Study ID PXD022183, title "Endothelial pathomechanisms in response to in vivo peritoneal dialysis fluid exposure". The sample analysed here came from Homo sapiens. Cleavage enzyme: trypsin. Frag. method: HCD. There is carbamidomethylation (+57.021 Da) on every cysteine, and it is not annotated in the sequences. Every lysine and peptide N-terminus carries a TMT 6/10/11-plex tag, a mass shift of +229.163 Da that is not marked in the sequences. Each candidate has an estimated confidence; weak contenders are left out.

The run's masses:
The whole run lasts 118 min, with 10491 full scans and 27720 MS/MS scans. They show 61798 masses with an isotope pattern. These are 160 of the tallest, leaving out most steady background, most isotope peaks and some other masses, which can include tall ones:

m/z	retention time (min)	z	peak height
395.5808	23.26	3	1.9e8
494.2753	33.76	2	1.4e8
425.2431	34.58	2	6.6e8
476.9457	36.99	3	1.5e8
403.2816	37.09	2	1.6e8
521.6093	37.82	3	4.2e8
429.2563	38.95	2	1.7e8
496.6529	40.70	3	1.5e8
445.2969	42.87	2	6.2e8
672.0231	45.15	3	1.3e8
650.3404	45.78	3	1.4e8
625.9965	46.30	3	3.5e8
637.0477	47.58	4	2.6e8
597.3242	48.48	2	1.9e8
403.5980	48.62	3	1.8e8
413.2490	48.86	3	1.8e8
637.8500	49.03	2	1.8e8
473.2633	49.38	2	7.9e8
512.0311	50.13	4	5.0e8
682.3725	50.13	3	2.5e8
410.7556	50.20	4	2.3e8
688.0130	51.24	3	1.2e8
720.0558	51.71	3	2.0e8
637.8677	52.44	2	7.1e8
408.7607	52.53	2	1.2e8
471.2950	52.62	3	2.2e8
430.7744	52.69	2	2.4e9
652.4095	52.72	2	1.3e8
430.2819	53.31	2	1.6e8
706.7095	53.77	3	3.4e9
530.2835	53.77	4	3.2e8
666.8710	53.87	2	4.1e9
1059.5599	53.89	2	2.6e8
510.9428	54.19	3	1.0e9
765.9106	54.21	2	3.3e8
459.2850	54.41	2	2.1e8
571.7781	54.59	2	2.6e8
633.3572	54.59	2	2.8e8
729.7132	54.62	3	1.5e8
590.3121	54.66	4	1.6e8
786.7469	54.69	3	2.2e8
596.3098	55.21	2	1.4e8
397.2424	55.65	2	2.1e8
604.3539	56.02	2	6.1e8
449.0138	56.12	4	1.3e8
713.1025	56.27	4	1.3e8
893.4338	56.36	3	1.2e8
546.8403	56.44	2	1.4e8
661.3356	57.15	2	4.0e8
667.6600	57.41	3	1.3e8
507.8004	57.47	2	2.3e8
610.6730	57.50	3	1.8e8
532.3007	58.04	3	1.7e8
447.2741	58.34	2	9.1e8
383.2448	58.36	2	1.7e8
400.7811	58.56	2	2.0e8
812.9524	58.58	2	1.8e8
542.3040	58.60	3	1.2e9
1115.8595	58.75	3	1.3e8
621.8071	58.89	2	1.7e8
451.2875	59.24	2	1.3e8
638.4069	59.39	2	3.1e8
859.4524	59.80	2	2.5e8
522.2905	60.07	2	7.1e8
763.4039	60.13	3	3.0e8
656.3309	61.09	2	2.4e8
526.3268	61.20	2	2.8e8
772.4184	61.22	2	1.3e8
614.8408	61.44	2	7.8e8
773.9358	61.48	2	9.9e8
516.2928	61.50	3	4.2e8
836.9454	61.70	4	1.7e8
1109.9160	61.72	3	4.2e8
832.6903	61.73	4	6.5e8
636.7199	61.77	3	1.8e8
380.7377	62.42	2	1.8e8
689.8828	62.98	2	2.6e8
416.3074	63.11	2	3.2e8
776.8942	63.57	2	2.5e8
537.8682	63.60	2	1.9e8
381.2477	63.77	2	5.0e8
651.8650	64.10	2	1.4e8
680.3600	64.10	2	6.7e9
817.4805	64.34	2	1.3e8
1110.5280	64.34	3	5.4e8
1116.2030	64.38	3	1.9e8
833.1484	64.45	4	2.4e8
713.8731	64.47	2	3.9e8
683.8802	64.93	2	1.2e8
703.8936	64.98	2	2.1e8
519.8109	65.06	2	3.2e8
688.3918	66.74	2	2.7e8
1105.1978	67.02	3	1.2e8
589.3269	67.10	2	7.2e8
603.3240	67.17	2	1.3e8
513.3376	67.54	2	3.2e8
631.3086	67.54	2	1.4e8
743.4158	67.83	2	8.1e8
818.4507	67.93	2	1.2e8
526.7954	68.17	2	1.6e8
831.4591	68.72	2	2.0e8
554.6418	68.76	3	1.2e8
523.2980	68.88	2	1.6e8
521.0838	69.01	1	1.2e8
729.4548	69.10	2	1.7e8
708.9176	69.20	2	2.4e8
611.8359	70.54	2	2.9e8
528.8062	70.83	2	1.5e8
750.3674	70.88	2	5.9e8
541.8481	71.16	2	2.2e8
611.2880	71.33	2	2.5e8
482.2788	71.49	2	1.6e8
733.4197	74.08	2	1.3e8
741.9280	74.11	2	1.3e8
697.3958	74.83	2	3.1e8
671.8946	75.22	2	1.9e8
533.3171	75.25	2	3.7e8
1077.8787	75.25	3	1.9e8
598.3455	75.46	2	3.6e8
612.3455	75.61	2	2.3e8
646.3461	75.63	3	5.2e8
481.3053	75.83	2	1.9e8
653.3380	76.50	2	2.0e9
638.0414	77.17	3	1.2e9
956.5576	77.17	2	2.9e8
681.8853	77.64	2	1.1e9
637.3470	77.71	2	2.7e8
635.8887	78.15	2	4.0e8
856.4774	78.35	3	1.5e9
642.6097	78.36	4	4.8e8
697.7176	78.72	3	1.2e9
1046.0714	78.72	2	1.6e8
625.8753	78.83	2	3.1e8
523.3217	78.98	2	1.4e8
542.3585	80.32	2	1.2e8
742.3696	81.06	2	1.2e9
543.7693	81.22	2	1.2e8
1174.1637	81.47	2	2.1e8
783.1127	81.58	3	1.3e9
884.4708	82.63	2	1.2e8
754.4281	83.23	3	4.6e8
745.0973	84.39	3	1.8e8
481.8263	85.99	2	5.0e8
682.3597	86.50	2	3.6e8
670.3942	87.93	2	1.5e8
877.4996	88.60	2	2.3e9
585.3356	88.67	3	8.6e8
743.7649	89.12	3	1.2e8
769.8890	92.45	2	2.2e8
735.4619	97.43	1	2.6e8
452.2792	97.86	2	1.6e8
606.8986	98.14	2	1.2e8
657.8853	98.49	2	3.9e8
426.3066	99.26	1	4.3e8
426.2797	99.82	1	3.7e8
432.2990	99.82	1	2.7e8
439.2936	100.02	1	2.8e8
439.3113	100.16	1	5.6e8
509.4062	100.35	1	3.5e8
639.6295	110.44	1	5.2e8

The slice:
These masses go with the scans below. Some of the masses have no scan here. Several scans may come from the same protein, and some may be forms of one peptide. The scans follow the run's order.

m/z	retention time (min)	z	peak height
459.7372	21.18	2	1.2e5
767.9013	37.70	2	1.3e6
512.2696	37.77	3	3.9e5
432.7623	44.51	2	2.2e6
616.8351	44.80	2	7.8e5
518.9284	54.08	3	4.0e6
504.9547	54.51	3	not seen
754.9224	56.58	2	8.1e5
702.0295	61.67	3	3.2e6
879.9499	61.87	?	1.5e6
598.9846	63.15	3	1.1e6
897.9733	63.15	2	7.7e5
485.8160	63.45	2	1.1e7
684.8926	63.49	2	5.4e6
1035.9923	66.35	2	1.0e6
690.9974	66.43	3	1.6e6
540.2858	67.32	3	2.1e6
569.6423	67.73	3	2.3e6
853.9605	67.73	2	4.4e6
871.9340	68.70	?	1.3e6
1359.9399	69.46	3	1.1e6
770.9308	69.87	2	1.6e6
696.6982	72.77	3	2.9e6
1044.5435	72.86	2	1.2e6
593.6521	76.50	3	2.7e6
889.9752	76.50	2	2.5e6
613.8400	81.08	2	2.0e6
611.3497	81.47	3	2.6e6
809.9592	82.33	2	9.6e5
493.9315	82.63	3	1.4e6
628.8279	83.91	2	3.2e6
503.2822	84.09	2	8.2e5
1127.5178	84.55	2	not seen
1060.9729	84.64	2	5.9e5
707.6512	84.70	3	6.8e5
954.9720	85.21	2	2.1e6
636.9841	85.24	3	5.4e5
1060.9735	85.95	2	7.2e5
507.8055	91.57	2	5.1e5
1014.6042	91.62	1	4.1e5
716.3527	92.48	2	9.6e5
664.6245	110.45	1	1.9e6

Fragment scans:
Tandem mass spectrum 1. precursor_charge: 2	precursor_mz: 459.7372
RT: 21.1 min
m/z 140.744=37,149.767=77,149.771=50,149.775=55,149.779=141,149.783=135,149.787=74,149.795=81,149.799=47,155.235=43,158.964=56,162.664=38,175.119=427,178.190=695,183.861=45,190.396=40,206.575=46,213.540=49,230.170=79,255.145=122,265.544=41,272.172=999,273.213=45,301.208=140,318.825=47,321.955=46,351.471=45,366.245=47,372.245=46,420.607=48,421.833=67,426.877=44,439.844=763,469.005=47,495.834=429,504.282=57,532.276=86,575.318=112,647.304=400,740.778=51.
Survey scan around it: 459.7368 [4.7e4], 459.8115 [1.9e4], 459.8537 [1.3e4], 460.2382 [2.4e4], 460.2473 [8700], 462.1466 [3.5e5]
Fragment annotation: y1 175.119; cleaved tag 230.170; y2-NH3 255.145; y2 272.172; a4 504.282; b4 532.276; b5 647.304
Match: GMGGDPR, fairly high
From: Proline-rich protein 35 (PRR35, P0CG20)

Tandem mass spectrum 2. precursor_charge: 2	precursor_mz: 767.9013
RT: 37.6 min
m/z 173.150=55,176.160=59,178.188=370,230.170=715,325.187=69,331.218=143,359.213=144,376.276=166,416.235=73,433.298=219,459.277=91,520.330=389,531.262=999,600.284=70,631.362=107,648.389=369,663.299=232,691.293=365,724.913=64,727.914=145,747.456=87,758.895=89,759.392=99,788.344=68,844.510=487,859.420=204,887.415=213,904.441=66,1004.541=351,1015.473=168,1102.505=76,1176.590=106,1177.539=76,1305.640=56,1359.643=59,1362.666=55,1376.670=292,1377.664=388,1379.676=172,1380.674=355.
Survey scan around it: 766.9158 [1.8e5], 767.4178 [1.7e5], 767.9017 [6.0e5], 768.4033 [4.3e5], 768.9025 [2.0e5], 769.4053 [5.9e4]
Fragment annotation: cleaved tag 230.170; PVQ internal 325.187; a1 331.218; b1 359.213; y1 376.276; b2 416.235; y2 433.298; y3 520.330; b3 531.262; y4-NH3 631.362; y4 648.389; a4 663.299; b4 691.293; y5 747.456; p-H2O++ 758.895; p-NH3++ 759.392; b5 788.344; y6 844.510; a6 859.420; b6 887.415; y7 1004.541; b7 1015.473; b8 1102.505; y9 1176.590
Match: EGDCPVQSGK, high
From: Kininogen-1 (KNG1, P01042)

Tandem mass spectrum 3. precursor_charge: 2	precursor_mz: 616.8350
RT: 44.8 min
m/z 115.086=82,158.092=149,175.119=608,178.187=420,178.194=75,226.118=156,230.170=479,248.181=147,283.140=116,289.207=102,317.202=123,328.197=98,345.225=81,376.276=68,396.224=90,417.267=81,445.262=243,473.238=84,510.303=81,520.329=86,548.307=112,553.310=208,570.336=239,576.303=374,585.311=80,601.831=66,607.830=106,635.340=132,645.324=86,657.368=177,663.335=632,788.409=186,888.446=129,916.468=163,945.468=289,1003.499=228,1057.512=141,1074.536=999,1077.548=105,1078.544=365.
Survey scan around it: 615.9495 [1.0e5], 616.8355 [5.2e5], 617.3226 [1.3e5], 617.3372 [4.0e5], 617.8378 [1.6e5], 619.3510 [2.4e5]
Fragment annotation: y1-NH3 158.092; y1 175.119; PQ internal 226.118; cleaved tag 230.170; PQG internal 283.140; a1 289.207; b1 317.202; y3-NH3 328.197; y3 345.225; PQGL internal 396.224; a2 417.267; b2 445.262; a3 548.307; y5-NH3 553.310; y5 570.336; b3 576.303; p-H2O++ 607.830; a4 635.340; b4-H2O 645.324; y6 657.368; b4 663.335; y7 788.409; b6 888.446; y8 916.468; b7 945.468
Match: SQMSPQGLR, high
From: Integrin beta-4 (ITGB4, P16144)

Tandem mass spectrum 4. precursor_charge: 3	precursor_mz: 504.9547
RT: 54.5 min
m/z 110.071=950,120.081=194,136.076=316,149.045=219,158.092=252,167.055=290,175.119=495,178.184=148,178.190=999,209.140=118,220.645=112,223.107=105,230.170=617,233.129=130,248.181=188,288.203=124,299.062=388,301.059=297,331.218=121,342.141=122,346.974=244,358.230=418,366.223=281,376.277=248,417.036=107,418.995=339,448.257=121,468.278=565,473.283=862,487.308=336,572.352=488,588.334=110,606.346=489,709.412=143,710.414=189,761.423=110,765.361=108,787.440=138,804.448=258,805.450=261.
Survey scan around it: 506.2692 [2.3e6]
Fragment annotation: H immonium 110.071; F immonium 120.081; y1-NH3 158.092; y1 175.119; cleaved tag 230.170; b1 358.230; y4 473.283; y5 572.352; b3-H2O 588.334; b3 606.346; y6 709.412; b5 804.448; b5 13C 805.450
Match: QFTPTHVGLQR, high
From: Protein 4.2 (EPB42, P16452)

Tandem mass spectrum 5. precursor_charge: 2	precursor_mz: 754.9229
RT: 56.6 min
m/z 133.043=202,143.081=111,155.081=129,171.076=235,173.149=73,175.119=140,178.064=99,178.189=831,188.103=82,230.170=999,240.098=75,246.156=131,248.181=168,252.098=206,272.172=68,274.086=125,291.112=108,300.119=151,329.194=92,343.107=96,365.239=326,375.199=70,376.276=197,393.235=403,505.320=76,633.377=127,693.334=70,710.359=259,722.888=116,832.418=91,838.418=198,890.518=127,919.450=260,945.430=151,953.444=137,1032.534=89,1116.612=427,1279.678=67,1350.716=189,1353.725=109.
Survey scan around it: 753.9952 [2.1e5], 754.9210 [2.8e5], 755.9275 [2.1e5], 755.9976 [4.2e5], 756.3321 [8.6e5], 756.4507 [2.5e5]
Fragment annotation: cleaved tag 230.170; a1 365.239; y1 376.276; b1 393.235; y2 505.320; y3 633.377; y6 890.518; y8 1116.612
Match: YPEGSLQEK, high
From: Protein 4.2 (EPB42, P16452)

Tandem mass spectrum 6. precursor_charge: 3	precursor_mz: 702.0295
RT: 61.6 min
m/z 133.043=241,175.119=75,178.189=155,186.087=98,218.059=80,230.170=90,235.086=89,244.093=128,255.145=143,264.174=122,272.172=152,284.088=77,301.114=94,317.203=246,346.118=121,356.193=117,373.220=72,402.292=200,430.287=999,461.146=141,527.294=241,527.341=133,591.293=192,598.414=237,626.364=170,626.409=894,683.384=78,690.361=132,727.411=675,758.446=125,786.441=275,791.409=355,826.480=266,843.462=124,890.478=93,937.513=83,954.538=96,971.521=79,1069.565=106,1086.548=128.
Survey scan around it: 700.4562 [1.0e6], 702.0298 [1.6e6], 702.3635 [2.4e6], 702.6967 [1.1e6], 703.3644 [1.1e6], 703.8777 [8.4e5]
Fragment annotation: C(cam) immonium 133.043; y1 175.119; GQ internal 186.087; CG internal 218.059; cleaved tag 230.170; QD internal 244.093; y2-NH3 255.145; y2 272.172; GQD internal 301.114; b1 317.203; CGQ internal 346.118; y3-NH3 356.193; y3 373.220; a2 402.292; b2 430.287; CGQD internal 461.146; y5-CH4SO 527.294; b3 527.341; y5 591.293; a4 598.414; y6-CH4SO 626.364; b4 626.409; y6 690.361; y7-CH4SO 727.411; a5 758.446; b5 786.441; y7 791.409; y8-CH4SO 826.480; b6 843.462; y8 890.478; y9-CH4SO 954.538; b7 971.521; y10-CH4SO 1069.565; b8 1086.548
Match: SIPVCGQDQVTVAM(+15.99)TPR, high
From: Prothrombin (F2, P00734)

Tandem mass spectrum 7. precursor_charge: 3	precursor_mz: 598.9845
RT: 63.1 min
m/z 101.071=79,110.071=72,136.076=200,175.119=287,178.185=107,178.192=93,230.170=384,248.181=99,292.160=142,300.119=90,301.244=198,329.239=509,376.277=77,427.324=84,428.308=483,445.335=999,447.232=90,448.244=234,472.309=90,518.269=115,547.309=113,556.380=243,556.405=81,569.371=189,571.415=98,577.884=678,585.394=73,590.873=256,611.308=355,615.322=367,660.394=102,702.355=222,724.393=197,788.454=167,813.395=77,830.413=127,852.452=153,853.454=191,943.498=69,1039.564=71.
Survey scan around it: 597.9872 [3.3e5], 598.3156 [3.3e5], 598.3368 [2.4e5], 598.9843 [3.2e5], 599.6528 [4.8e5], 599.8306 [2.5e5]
Fragment annotation: Q immonium 101.071; Y immonium 136.076; y1 175.119; cleaved tag 230.170; y4 447.232; b2 448.244; y5 518.269; b3-CH4SO 547.309; b3 611.308; y6 615.322; b4-CH4SO 660.394; y7 702.355; b4 724.393; b5-CH4SO 788.454; y8 830.413; b5 852.452; y9 943.498
Match: M(+15.99)AYLQIQSPAGQSR, high
From: Cathepsin G (CTSG, P08311)

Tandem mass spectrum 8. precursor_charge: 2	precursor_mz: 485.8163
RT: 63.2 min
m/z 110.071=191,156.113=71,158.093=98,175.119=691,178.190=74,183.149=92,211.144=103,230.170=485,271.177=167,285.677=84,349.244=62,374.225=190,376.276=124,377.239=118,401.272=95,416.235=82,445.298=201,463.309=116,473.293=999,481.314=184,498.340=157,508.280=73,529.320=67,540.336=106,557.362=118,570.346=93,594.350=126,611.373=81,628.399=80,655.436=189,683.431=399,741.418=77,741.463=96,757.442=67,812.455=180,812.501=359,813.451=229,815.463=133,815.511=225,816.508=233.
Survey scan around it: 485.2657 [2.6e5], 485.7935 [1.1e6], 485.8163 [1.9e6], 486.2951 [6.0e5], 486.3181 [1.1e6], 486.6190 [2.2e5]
Fragment annotation: y1-NH3 158.093; y1 175.119; PI-CO internal 183.149; PI internal 211.144; cleaved tag 230.170; y2-NH3 271.177; b2 374.225; a3 445.298; b3 473.293; y4-NH3 481.314; y4 498.340; b4 570.346; a5 655.436; b5 683.431
Match: GSVPILR, high
From: Protein 4.2 (EPB42, P16452)

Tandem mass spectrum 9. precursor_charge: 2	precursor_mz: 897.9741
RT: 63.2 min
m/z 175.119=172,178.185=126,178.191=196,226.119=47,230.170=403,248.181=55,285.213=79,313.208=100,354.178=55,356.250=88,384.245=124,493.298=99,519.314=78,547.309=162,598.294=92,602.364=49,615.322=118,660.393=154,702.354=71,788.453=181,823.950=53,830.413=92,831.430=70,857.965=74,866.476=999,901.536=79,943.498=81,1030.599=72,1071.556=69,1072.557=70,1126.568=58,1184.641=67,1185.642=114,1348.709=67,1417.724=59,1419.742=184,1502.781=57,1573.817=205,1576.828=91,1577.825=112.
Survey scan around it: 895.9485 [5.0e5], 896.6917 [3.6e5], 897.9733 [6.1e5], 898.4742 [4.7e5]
Same neutral mass as scan 7, at another charge and at about the same time. Shared peaks include that scan's y1, y6, y7, y8 and y9.
Fragment annotation: y1 175.119; cleaved tag 230.170; b2-CH4SO 384.245; b3-CH4SO 547.309; y6-NH3 598.294; y6 615.322; b4-CH4SO 660.393; y7 702.354; b5-CH4SO 788.453; y8 830.413; b6-CH4SO 901.536; y9 943.498; y10 1071.556; y10 13C 1072.557; y11 1184.641; b10 1348.709
Match: M(+15.99)AYLQIQSPAGQSR, high
From: Cathepsin G (CTSG, P08311)

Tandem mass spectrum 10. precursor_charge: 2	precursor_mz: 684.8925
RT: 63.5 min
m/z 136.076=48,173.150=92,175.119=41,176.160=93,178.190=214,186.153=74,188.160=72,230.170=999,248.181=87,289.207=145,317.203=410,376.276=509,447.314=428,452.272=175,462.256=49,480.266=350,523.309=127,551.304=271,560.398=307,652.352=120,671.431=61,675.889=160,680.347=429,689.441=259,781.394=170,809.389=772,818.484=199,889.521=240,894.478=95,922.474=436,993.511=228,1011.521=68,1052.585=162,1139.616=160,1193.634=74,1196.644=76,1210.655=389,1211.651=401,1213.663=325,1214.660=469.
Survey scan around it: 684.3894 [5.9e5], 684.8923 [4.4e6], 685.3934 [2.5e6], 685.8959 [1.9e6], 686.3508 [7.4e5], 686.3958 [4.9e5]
Fragment annotation: Y immonium 136.076; cleaved tag 230.170; a1 289.207; b1 317.203; y1 376.276; y2 447.314; a2 452.272; b2-H2O 462.256; b2 480.266; a3 523.309; b3 551.304; y3 560.398; a4 652.352; y4-H2O 671.431; p-H2O++ 675.889; b4 680.347; y4 689.441; a5 781.394; b5 809.389; y5 818.484; y6 889.521; a6 894.478; b6 922.474; b7 993.511; y7 1052.585
Match: SYAEELAK, high
From: Very-long-chain 3-oxoacyl-CoA reductase (HSD17B12, Q53GQ0)

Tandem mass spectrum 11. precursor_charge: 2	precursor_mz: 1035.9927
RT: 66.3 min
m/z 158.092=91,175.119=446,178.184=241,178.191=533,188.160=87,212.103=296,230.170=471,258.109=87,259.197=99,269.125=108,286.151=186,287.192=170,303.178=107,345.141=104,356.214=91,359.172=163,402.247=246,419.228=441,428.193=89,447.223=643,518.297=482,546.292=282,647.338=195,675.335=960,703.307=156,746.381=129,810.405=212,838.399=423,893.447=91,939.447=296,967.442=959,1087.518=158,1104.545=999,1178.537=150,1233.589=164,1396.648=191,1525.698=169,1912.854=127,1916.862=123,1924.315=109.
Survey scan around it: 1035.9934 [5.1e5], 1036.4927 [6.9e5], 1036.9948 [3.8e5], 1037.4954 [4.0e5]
Fragment annotation: y1-NH3 158.092; y1 175.119; PN internal 212.103; cleaved tag 230.170; QE internal 258.109; a1 259.197; y2-NH3 286.151; b1 287.192; y2 303.178; SQE internal 345.141; PNF internal 359.172; y3 402.247; a2 419.228; b2 447.223; a3 518.297; b3 546.292; a4 647.338; b4 675.335; PNFSQE internal 703.307; y6 746.381; a5 810.405; b5 838.399; y7 893.447; a6 939.447; b6 967.442; y9-NH3 1087.518; y9 1104.545; b8 1178.537; y10 1233.589; y11 1396.648; y12 1525.698
Match: GCVEYEPNFSQEVQR, high
From: Glutathione hydrolase 5 proenzyme (GGT5, P36269)

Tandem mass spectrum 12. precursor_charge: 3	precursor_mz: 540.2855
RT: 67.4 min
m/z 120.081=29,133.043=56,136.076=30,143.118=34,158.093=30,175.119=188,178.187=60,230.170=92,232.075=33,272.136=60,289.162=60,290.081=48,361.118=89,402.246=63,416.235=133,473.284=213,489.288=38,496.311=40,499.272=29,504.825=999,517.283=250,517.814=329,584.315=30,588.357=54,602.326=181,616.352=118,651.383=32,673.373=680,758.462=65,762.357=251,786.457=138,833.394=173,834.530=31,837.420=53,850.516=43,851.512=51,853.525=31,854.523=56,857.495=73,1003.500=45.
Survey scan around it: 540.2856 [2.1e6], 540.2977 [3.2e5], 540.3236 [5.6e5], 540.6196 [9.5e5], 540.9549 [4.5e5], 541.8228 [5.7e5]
Fragment annotation: C(cam) immonium 133.043; y1-NH3 158.093; y1 175.119; cleaved tag 230.170; AC internal 232.075; y2-NH3 272.136; y2 289.162; CE internal 290.081; ACE internal 361.118; y3 402.246; b2 416.235; y4 473.284; a3 489.288; b3-H2O 499.272; b3 517.283; y5-H2O 584.315; a4 588.357; y5 602.326; b4 616.352; b5 673.373; a6 758.462; y6 762.357; b6 786.457; y7 833.394; b7 857.495; y9 1003.500
Match: ADTVGLACEAINR, high
From: DnaJ homolog subfamily C member 13 (DNAJC13, O75165)

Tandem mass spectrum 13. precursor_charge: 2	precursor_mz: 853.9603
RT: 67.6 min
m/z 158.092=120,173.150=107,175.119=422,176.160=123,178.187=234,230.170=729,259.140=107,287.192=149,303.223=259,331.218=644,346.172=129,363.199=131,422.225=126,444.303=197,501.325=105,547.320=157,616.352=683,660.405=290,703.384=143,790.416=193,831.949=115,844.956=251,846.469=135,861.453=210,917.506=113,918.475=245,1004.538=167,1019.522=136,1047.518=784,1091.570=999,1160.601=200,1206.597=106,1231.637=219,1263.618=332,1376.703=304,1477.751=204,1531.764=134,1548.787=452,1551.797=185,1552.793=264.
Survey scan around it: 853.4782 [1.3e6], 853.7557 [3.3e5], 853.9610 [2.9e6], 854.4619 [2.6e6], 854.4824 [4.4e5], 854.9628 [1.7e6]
Fragment annotation: y1-NH3 158.092; y1 175.119; cleaved tag 230.170; y2-NH3 259.140; a1 303.223; b1 331.218; y3-NH3 346.172; y3 363.199; b2 444.303; b3 501.325; y5 547.320; b4 616.352; y6 660.405; b5 703.384; b6 790.416; p-H2O++ 844.956; y8 846.469; b7 861.453; y9 917.506; b8 918.475; y10 1004.538; a9 1019.522; b9 1047.518; y11 1091.570; b10 1160.601; y12 1206.597; b11 1231.637; y13 1263.618; y14 1376.703
Match: TLGDSSAGEIALSTR, high
From: Platelet-derived growth factor receptor beta (PDGFRB, P09619)

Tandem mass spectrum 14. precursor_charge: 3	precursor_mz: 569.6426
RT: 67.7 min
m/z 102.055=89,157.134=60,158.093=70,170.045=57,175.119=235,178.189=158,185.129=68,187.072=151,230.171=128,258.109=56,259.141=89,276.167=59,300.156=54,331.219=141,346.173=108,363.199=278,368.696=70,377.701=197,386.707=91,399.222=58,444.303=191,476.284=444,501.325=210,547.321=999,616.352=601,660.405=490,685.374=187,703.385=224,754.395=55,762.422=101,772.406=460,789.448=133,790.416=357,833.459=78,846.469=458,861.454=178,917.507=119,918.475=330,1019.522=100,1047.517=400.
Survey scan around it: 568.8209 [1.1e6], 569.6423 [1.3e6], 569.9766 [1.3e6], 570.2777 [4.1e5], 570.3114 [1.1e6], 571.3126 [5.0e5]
The same neutral mass as scan 13, at another charge and at about the same time. Shared peaks include scan 13's b8, b9, y1, y3, y5, y6, y8 and y9.
Fragment annotation: E immonium 102.055; IA-CO internal 157.134; y1-NH3 158.093; y1 175.119; IA internal 185.129; GE internal 187.072; cleaved tag 230.171; AGE internal 258.109; y2-NH3 259.141; y2 276.167; GEI internal 300.156; b1 331.219; y3-NH3 346.173; y3 363.199; b2 444.303; y4 476.284; b3 501.325; y5 547.321; b4 616.352; y6 660.405; b5-H2O 685.374; b5 703.385; a6 762.422; b6-H2O 772.406; y7 789.448; b6 790.416; a7 833.459; y8 846.469; b7 861.454; y9 917.507; b8 918.475; a9 1019.522; b9 1047.517
Match: TLGDSSAGEIALSTR, high
From: Platelet-derived growth factor receptor beta (PDGFRB, P09619)

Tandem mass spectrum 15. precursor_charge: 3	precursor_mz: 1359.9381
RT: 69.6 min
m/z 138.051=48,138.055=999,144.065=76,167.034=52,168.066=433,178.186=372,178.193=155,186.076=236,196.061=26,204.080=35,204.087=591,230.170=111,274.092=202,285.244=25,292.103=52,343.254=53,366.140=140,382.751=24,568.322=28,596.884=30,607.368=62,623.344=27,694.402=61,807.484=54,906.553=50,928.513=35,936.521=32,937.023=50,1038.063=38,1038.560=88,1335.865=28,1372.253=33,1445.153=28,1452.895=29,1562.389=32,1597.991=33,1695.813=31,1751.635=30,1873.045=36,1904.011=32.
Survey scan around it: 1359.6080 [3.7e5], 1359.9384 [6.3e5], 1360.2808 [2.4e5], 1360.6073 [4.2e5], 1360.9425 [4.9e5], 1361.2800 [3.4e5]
Fragment annotation: ox HexNAc fragment 138.055; ox HexNAc fragment 144.065; ox HexNAc-2H2O 168.066; ox HexNAc-H2O 186.076; ox HexNAc 204.087; cleaved tag 230.170; ox NeuAc-H2O 274.092; ox NeuAc 292.103; b1 343.254; ox HexHexNAc 366.140; b3 607.368; y3 623.344; b4 694.402; b5 807.484; b6 906.553; Y0++ 936.521; Y0++ 13C 937.023; Y1++ 1038.063; Y1++ 13C 1038.560
Match: ITYSIVQTN(+2204.77)CSK isolated at M+1, fairly high
From: Kininogen-1 (KNG1, P01042)

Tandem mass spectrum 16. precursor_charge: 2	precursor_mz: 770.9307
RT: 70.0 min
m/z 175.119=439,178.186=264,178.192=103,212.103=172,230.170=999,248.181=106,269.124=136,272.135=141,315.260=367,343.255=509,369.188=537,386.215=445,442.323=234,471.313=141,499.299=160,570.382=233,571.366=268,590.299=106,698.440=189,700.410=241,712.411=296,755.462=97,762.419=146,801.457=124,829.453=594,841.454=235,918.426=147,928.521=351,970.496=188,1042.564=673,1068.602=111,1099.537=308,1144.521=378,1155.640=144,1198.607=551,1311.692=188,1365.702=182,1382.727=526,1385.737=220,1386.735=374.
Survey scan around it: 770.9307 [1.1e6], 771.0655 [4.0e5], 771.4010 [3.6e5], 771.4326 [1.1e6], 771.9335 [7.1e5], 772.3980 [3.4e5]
Fragment annotation: y1 175.119; PN internal 212.103; cleaved tag 230.170; y2-NH3 272.135; a1 315.260; b1 343.255; y3-NH3 369.188; y3 386.215; b2 442.323; y4 499.299; b3 571.366; b4 700.410; y6 712.411; p-NH3++ 762.419; a5 801.457; b5 829.453; y7 841.454; b6 928.521; y8 970.496; b7 1042.564; y9 1099.537; b8 1155.640; y10 1198.607
Match: LVEEEVNIPNR, high
From: Methionine adenosyltransferase 2 subunit beta (MAT2B, Q9NZL9)
Likely also present: ALGVQGGQAGVPEGPGFCPQR (3+, m/z 771.07): b3 471.313; b4 570.382; b5 698.440; b6 755.462; y8 918.426; b10 1068.602; y10 1144.521

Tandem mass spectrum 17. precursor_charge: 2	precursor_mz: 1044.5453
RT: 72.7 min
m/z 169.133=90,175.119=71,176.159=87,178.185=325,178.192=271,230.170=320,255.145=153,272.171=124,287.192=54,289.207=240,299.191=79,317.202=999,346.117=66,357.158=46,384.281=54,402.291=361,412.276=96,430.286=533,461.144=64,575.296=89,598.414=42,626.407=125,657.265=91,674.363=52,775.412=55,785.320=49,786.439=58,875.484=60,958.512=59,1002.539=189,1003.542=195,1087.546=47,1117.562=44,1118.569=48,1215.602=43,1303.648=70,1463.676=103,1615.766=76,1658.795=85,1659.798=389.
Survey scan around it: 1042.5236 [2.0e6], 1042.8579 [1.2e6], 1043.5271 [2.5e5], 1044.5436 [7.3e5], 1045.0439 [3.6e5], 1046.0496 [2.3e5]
Against scan 6, this peptide measures about 15.99 Da lighter. Shared peaks include that scan's b1, b2, b4, b5, y1 and y2. Moved by the same mass: that scan's y5 to 575.296, y6 to 674.363, y7 to 775.412.
Fragment annotation: y1 175.119; cleaved tag 230.170; y2-NH3 255.145; y2 272.171; a1 289.207; b1 317.202; CGQ internal 346.117; PVC internal 357.158; a2 402.291; b2-H2O 412.276; b2 430.286; CGQD internal 461.144; y5 575.296; a4 598.414; b4 626.407; PVCGQD internal 657.265; y6 674.363; y7 775.412; b5 786.439; y9 1002.539; y9 13C 1003.542; y10 1117.562; y10 13C 1118.569; y15 1658.795
Match: SIPVCGQDQVTVAMTPR, high
From: Prothrombin (F2, P00734)

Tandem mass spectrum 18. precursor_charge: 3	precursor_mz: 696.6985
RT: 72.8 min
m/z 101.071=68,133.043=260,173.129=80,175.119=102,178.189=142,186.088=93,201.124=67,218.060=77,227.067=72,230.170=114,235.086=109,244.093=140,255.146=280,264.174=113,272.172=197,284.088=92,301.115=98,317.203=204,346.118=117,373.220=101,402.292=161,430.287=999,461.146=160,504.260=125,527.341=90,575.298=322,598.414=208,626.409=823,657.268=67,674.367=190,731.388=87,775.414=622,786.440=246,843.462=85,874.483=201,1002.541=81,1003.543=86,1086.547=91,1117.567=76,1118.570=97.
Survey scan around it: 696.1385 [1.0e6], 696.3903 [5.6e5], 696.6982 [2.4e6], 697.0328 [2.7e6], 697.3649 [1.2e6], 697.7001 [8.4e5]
Same neutral mass as scan 17, in a different charge state and at about the same time. The peaks in common include scan 17's b5, y1, y2, y5, y6, y7, y9 and y10.
Fragment annotation: Q immonium 101.071; C(cam) immonium 133.043; VT-CO internal 173.129; y1 175.119; GQ internal 186.088; VT internal 201.124; CG internal 218.060; cleaved tag 230.170; QD internal 244.093; y2-NH3 255.146; y2 272.172; GQD internal 301.115; b1 317.203; CGQ internal 346.118; y3 373.220; a2 402.292; b2 430.287; CGQD internal 461.146; y4 504.260; b3 527.341; y5 575.298; a4 598.414; b4 626.409; PVCGQD internal 657.268; y6 674.367; y7 775.414; b5 786.440; b6 843.462; y8 874.483; y9 1002.541; y9 13C 1003.543; b8 1086.547; y10 1117.567; y10 13C 1118.570
Match: SIPVCGQDQVTVAMTPR, high
From: Prothrombin (F2, P00734)

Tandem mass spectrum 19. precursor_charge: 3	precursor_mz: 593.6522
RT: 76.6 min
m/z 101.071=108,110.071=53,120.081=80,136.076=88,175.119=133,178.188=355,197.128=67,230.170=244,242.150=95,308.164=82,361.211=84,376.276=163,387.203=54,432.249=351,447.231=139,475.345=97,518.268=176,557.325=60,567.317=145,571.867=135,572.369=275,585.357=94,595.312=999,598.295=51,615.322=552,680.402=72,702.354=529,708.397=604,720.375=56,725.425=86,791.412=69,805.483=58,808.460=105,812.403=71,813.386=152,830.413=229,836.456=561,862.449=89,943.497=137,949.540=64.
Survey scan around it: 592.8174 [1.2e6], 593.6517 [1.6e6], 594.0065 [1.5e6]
Relative to scan 7, this peptide measures about 16.00 Da lighter. The peaks in common include that scan's y1, y4, y5, y6, y7, y8 and y9. Moved by the same mass: that scan's b2 to 432.249, b3 to 595.312, b4 to 708.397, b5 to 836.456.
Fragment annotation: Q immonium 101.071; Y immonium 136.076; y1 175.119; cleaved tag 230.170; LQ internal 242.150; y6++ 308.164; b1 361.211; b2 432.249; y4 447.231; y5 518.268; a3 567.317; b3 595.312; y6-NH3 598.295; y6 615.322; a4 680.402; y7 702.354; b4 708.397; a5 808.460; y8-H2O 812.403; y8-NH3 813.386; y8 830.413; b5 836.456; y9 943.497; b6 949.540
Match: MAYLQIQSPAGQSR, high
From: Cathepsin G (CTSG, P08311)

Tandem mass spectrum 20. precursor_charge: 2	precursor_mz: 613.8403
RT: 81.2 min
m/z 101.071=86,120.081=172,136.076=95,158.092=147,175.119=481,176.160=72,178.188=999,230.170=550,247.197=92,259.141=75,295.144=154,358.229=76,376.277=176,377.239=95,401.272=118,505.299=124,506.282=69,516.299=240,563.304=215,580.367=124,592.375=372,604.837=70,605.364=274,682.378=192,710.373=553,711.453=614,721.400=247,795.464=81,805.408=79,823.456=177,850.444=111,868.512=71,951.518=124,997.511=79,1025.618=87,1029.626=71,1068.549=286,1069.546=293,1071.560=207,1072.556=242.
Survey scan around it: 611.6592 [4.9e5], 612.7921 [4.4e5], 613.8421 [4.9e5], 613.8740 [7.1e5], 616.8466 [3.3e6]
Fragment annotation: Q immonium 101.071; F immonium 120.081; y1-NH3 158.092; y1 175.119; cleaved tag 230.170; y2-NH3 259.141; b1 377.239; b2 506.282; b3 563.304; p-H2O++ 604.837; a4 682.378; b4 710.373; y6 721.400; a5 795.464; b5 823.456; y7 850.444; b6 951.518
Match: FEGFIQTR, high
From: Disintegrin and metalloproteinase domain-containing protein 10 (ADAM10, O14672)

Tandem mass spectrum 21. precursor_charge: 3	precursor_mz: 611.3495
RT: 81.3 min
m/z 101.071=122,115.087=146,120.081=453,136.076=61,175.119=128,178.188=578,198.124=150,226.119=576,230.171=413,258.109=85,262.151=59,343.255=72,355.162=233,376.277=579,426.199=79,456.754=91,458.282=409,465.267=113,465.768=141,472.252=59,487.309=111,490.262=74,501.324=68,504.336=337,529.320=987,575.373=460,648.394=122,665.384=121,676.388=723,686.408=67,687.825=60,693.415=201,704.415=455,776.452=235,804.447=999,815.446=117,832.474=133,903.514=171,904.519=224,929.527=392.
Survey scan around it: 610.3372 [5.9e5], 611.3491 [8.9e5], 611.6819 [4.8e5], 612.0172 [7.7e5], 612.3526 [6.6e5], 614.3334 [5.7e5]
Fragment annotation: Q immonium 101.071; F immonium 120.081; PQ-CO internal 198.124; PQ internal 226.119; cleaved tag 230.171; QE internal 258.109; b1 343.255; PQE internal 355.162; y1 376.277; PQEA internal 426.199; y6-NH3++ 456.754; b2 458.282; y6++ 465.267; y2-NH3 487.309; a3 501.324; y2 504.336; b3 529.320; y3 575.373; a4 648.394; b4 676.388; y4-H2O 686.408; y4 704.415; a5 776.452; b5 804.447; y5-NH3 815.446; y5 832.474; b6 903.514; y6 929.527
Match: IDAFQVPQEAQK, high
From: Utrophin (UTRN, P46939)

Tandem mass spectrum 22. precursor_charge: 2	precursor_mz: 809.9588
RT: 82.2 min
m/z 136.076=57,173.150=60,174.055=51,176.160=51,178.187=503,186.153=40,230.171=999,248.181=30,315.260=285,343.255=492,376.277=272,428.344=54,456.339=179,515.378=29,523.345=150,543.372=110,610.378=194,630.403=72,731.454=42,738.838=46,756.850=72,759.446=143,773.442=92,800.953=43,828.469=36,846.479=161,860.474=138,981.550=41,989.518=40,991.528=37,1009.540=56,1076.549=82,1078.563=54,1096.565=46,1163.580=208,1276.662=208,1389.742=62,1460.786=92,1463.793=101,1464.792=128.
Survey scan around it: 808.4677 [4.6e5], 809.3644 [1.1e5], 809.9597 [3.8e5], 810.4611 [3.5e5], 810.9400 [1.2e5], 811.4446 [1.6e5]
Fragment annotation: Y immonium 136.076; cleaved tag 230.171; a1 315.260; b1 343.255; y1 376.277; a2 428.344; b2 456.339; a3 515.378; y2 523.345; b3 543.372; y3 610.378; b4 630.403; a5 731.454; b5 759.446; y4 773.442; p-H2O++ 800.953; b6-H2O 828.469; b6 846.479; y5 860.474; a7 981.550; y6 989.518; b7-H2O 991.528; b7 1009.540; y7 1076.549; b8-H2O 1078.563; b8 1096.565; y8 1163.580; y9 1276.662
Match: IISSESYSFK, high
From: DNA-dependent protein kinase catalytic subunit (PRKDC, P78527)

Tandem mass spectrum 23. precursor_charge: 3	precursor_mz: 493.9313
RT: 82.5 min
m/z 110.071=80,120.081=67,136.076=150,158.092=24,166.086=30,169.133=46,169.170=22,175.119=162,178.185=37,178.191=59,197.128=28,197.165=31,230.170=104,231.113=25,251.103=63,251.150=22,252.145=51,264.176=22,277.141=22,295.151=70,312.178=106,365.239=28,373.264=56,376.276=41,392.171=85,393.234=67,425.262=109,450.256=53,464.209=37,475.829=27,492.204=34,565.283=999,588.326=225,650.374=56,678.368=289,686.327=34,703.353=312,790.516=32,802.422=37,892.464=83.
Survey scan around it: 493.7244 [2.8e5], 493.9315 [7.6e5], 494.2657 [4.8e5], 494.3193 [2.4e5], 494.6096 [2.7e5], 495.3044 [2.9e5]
Fragment annotation: H immonium 110.071; Y immonium 136.076; y1-NH3 158.092; y1 175.119; cleaved tag 230.170; LH internal 251.150; y2-NH3 295.151; y2 312.178; a1 365.239; b1 393.234; y3 425.262; b2 450.256; b3 565.283; y4 588.326; a4 650.374; b4 678.368; y5-NH3 686.327; y5 703.353; y6 802.422; b6 892.464
Match: YGDLVDYLHR, high
From: Platelet-derived growth factor receptor beta (PDGFRB, P09619)

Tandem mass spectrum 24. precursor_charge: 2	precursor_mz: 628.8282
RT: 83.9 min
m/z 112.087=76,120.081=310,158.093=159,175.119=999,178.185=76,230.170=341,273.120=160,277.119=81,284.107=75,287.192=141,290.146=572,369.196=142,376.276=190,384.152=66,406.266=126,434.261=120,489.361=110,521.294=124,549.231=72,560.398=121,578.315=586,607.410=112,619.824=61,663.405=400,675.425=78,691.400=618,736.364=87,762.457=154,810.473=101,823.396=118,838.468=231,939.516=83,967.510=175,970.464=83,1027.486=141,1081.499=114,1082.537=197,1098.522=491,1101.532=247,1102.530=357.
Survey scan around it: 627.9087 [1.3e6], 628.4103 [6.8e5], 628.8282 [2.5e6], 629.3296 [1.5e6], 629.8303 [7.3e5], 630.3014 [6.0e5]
Fragment annotation: R-NH3 immonium 112.087; F immonium 120.081; y1-NH3 158.093; y1 175.119; cleaved tag 230.170; y2-NH3 273.120; FE internal 277.119; b1 287.192; y2 290.146; a2 406.266; b2 434.261; b3 521.294; y4-NH3 549.231; b4 578.315; p-H2O++ 619.824; a5 663.405; b5 691.400; y6 736.364; a6 810.473; y7 823.396; b6 838.468; a7 939.516; b7 967.510; y8 970.464; b8 1082.537
Match: GFSGIFEDR, high
From: Platelet-derived growth factor receptor beta (PDGFRB, P09619)

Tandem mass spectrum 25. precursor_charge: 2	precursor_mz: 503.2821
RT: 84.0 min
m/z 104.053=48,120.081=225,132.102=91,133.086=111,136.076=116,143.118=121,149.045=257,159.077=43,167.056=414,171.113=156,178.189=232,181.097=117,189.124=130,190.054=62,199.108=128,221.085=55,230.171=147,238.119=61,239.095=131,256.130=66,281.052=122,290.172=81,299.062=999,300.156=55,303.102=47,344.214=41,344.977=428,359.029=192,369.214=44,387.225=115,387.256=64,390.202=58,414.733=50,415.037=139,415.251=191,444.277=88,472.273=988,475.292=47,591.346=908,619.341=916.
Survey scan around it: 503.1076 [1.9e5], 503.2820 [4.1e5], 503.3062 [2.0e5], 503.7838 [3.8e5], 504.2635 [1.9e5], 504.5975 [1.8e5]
Fragment annotation: F immonium 120.081; y1 132.102; y2-H2O 171.113; y2 189.124; cleaved tag 230.171; PTG-H2O internal 238.119; PTG internal 256.130; y3 290.172; b2 344.214; y4-H2O 369.214; y4 387.225; a3 387.256; b3 415.251; a4 444.277; b4 472.273; a5 591.346; b5 619.341
Match: GGAGFPTGL, high
From: NADH dehydrogenase [ubiquinone] flavoprotein 1, mitochondrial (NDUFV1, P49821)

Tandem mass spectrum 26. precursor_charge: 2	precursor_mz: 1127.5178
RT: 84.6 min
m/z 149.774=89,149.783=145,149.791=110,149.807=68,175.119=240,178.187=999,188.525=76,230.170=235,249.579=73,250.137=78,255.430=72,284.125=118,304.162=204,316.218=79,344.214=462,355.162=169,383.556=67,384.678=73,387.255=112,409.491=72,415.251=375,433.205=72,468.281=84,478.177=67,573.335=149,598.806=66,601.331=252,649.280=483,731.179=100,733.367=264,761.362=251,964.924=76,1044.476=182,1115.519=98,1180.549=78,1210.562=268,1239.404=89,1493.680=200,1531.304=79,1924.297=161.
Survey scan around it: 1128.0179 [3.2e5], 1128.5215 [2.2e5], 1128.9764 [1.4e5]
Fragment annotation: y1 175.119; cleaved tag 230.170; PAD internal 284.125; y2 304.162; a1 316.218; b1 344.214; PADA internal 355.162; a2 387.255; b2 415.251; y3 433.205; a3 573.335; b3 601.331; y5 649.280; a4 733.367; b4 761.362; b7 1044.476; b8 1115.519; y10 1210.562; y13 1493.680
Match: NAWCPADAVYLDSEEER, high
From: Protein-glutamine gamma-glutamyltransferase 2 (TGM2, P21980)

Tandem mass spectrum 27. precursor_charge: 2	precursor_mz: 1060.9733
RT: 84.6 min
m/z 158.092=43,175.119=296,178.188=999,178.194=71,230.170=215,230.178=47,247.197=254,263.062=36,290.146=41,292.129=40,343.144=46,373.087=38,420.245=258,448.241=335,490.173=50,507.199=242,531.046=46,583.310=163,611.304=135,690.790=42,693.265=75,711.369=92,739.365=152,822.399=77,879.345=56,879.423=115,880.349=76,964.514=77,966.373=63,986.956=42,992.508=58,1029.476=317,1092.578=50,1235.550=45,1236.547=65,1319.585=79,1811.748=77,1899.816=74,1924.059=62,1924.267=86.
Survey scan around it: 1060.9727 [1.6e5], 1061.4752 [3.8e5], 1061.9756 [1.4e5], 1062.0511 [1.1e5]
Fragment annotation: y1-NH3 158.092; y1 175.119; cleaved tag 230.170; y2 290.146; a1 420.245; b1 448.241; y4-NH3 490.173; y4 507.199; a2 583.310; b2 611.304; y6 693.265; a3 711.369; b3 739.365; b4-CH4SO 822.399; y7 879.345; b5-CH4SO 879.423; y8 966.373; b6-CH4SO 992.508; y11 1235.550; y11 13C 1236.547
Match: W(+31.99)YQM(+15.99)GIVSWGEGCDR, fairly high
From: Prothrombin (F2, P00734)

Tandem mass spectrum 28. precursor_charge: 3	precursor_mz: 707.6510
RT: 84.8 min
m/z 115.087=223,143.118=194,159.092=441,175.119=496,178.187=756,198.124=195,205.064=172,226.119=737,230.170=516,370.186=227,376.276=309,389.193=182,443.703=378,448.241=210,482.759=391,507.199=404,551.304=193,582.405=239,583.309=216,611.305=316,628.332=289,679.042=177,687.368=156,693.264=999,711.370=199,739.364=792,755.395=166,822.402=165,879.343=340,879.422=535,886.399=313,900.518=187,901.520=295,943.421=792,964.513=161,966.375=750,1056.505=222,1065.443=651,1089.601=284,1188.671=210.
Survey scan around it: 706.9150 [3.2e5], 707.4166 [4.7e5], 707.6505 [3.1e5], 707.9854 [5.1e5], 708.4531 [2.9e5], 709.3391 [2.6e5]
Same neutral mass as scan 27, at another charge and at about the same time. Recurring here: that scan's b1, b2, b3, y1, y4, y6, y7 and y8.
Fragment annotation: W immonium 159.092; y1 175.119; M(+15.99)G internal 205.064; cleaved tag 230.170; b1 448.241; y4 507.199; a2 583.309; b2 611.305; y6 693.264; a3 711.370; b3 739.364; b4-CH4SO 822.402; y7 879.343; b5-CH4SO 879.422; b4 886.399; b5 943.421; y8 966.375; b6 1056.505; y9 1065.443
Match: W(+31.99)YQM(+15.99)GIVSWGEGCDR, fairly high
From: Prothrombin (F2, P00734)

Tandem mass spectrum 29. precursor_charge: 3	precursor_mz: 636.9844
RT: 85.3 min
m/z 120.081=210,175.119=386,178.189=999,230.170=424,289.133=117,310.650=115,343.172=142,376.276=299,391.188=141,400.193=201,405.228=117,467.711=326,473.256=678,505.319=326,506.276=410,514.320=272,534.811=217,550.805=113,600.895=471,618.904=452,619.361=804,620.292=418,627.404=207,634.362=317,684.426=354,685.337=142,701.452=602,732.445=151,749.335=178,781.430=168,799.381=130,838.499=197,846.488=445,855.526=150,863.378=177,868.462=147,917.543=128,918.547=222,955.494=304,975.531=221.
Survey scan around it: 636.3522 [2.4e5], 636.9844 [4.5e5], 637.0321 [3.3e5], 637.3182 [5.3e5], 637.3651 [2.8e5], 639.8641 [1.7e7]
Fragment annotation: y1 175.119; cleaved tag 230.170; y2-NH3 289.133; y3 405.228; b3 473.256; y4 506.276; y5 619.361; b4 620.292; b5-CH4SO 685.337; y6 732.445; b5 749.335; b6-CH4SO 799.381; y7 846.488; b6 863.378; y8 975.531
Match: AGDM(+15.99)ENAENILTVMR, high
From: Leucine-rich PPR motif-containing protein, mitochondrial (LRPPRC, P42704)

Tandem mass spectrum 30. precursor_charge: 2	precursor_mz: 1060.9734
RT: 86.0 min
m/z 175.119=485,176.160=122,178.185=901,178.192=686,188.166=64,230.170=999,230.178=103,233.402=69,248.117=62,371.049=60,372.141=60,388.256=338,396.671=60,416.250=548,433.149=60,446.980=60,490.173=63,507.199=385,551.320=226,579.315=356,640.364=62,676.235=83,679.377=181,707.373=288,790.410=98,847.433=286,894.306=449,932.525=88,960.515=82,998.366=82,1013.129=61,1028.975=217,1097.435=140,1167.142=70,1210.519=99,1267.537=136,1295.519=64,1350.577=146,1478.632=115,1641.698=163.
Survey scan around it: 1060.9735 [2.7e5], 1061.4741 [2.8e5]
Fragment annotation: y1 175.119; cleaved tag 230.170; a1 388.256; b1 416.250; y3-NH3 433.149; y4-NH3 490.173; y4 507.199; a2 551.320; b2 579.315; y6-NH3 676.235; a3 679.377; b3 707.373; b4-CH4SO 790.410; b5-CH4SO 847.433; y7-NH3 894.306; b6-CH4SO 960.515; y8 998.366; p-CH4SO++ 1028.975; y9 1097.435; y10 1210.519; y11 1267.537; y12-CH4SO 1350.577; y13-CH4SO 1478.632; y14-CH4SO 1641.698
Match: WYQM(+15.99)GIVSW(+31.99)GEGCDR, fairly high
From: Prothrombin (F2, P00734)

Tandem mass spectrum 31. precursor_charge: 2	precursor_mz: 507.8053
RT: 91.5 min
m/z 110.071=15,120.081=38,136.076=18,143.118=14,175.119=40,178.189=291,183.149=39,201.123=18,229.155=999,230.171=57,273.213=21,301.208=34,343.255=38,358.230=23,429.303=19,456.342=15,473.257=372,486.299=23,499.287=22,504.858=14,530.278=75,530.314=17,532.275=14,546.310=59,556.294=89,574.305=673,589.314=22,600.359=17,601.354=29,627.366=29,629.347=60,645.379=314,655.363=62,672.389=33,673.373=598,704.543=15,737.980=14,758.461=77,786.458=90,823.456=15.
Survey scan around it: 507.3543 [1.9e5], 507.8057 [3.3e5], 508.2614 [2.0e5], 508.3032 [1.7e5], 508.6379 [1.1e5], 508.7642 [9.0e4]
Fragment annotation: TV internal 201.123; y2 229.155; cleaved tag 230.171; a1 273.213; b1 301.208; b2 358.230; b3 473.257; a4 546.310; b4-H2O 556.294; b4 574.305; a5 645.379; b5-H2O 655.363; b5 673.373; a6 758.461; b6 786.458
Match: AGDTVIPL, high
From: Alcohol dehydrogenase class-3 (ADH5, P11766)

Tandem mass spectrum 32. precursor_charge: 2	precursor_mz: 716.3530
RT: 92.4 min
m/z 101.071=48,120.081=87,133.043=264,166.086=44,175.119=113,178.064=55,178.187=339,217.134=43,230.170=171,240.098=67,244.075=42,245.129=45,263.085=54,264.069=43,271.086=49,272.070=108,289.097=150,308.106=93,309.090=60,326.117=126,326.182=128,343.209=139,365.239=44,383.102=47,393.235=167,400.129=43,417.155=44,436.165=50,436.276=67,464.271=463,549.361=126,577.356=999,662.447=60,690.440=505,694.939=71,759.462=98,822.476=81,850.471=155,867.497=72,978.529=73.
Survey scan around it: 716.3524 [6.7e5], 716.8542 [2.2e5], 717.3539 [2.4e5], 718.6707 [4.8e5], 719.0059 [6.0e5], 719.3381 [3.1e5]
Fragment annotation: Q immonium 101.071; F immonium 120.081; C(cam) immonium 133.043; y1 166.086; cleaved tag 230.170; CQ internal 289.097; y2-H2O 308.106; y2 326.117; a1 365.239; b1 393.235; CQQ internal 417.155; y3-H2O 436.165; a2 436.276; b2 464.271; a3 549.361; b3 577.356; a4 662.447; b4 690.440; a5 822.476; b5 850.471; b6 978.529
Match: YALICQQCF, high
From: Endoplasmic reticulum junction formation protein lunapark (LNPK, Q9C0E8)

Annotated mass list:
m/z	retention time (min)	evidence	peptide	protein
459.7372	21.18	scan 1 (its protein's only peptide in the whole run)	GMGGDPR	PRR35 (rests on one peptide)
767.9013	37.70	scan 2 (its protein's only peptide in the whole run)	EGDCPVQSGK	KNG1 (rests on one peptide)
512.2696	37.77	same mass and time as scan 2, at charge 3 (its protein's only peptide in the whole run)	EGDCPVQSGK	KNG1 (rests on one peptide)
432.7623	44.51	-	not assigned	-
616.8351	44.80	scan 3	SQMSPQGLR	ITGB4
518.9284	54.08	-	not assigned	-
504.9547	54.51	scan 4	QFTPTHVGLQR	EPB42
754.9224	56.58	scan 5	YPEGSLQEK	EPB42
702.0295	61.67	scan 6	SIPVCGQDQVTVAM(+15.99)TPR	F2
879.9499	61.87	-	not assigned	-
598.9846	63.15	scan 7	M(+15.99)AYLQIQSPAGQSR	CTSG
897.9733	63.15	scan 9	M(+15.99)AYLQIQSPAGQSR	CTSG
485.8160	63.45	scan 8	GSVPILR	EPB42
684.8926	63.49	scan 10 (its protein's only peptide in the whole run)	SYAEELAK	HSD17B12 (rests on one peptide)
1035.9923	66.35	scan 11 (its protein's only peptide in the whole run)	GCVEYEPNFSQEVQR	GGT5 (rests on one peptide)
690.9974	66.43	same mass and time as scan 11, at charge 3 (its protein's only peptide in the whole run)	GCVEYEPNFSQEVQR	GGT5 (rests on one peptide)
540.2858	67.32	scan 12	ADTVGLACEAINR	DNAJC13
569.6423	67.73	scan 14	TLGDSSAGEIALSTR	PDGFRB
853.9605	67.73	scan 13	TLGDSSAGEIALSTR	PDGFRB
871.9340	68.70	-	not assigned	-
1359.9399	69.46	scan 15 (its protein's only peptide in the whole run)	ITYSIVQTN(+2204.77)CSK isolated at M+1	KNG1 (rests on one peptide)
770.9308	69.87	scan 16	LVEEEVNIPNR	MAT2B
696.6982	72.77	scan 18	SIPVCGQDQVTVAMTPR	F2
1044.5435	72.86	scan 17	SIPVCGQDQVTVAMTPR	F2
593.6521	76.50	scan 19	MAYLQIQSPAGQSR	CTSG
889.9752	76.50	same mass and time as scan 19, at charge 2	MAYLQIQSPAGQSR	CTSG
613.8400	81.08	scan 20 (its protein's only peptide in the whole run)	FEGFIQTR	ADAM10 (rests on one peptide)
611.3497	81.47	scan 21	IDAFQVPQEAQK	UTRN
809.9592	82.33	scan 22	IISSESYSFK	PRKDC
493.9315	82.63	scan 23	YGDLVDYLHR	PDGFRB
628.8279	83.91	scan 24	GFSGIFEDR	PDGFRB
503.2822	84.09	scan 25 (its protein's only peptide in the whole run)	GGAGFPTGL	NDUFV1 (rests on one peptide)
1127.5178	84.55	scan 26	NAWCPADAVYLDSEEER	TGM2
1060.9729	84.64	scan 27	W(+31.99)YQM(+15.99)GIVSWGEGCDR	F2
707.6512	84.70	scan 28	W(+31.99)YQM(+15.99)GIVSWGEGCDR	F2
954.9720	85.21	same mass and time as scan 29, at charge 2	AGDM(+15.99)ENAENILTVMR	LRPPRC
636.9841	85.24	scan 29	AGDM(+15.99)ENAENILTVMR	LRPPRC
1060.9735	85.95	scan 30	WYQM(+15.99)GIVSW(+31.99)GEGCDR	F2
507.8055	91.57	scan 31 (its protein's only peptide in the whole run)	AGDTVIPL	ADH5 (rests on one peptide)
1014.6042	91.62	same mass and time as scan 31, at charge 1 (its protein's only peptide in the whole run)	AGDTVIPL	ADH5 (rests on one peptide)
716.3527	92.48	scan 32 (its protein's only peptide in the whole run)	YALICQQCF	LNPK (rests on one peptide)
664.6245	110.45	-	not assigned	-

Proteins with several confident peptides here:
- Scans 2 and 15: 2 peptides of Kininogen-1 (KNG1, P01042). These scans cover residues 80-89 and 197-208 of its 644 residues.
- Scans 4, 5 and 8: 3 peptides of Protein 4.2 (EPB42, P16452). These scans cover residues 247-253, 437-445 and 653-663 of its 691 residues.
- Scans 6, 17, 18, 27, 28 and 30: 2 peptides of Prothrombin (F2, P00734). These scans cover residues 182-198 and 582-596 of its 622 residues.
- Scans 13, 14, 23 and 24: 3 peptides of Platelet-derived growth factor receptor beta (PDGFRB, P09619). These scans cover residues 178-186, 356-370 and 686-695 of its 1106 residues.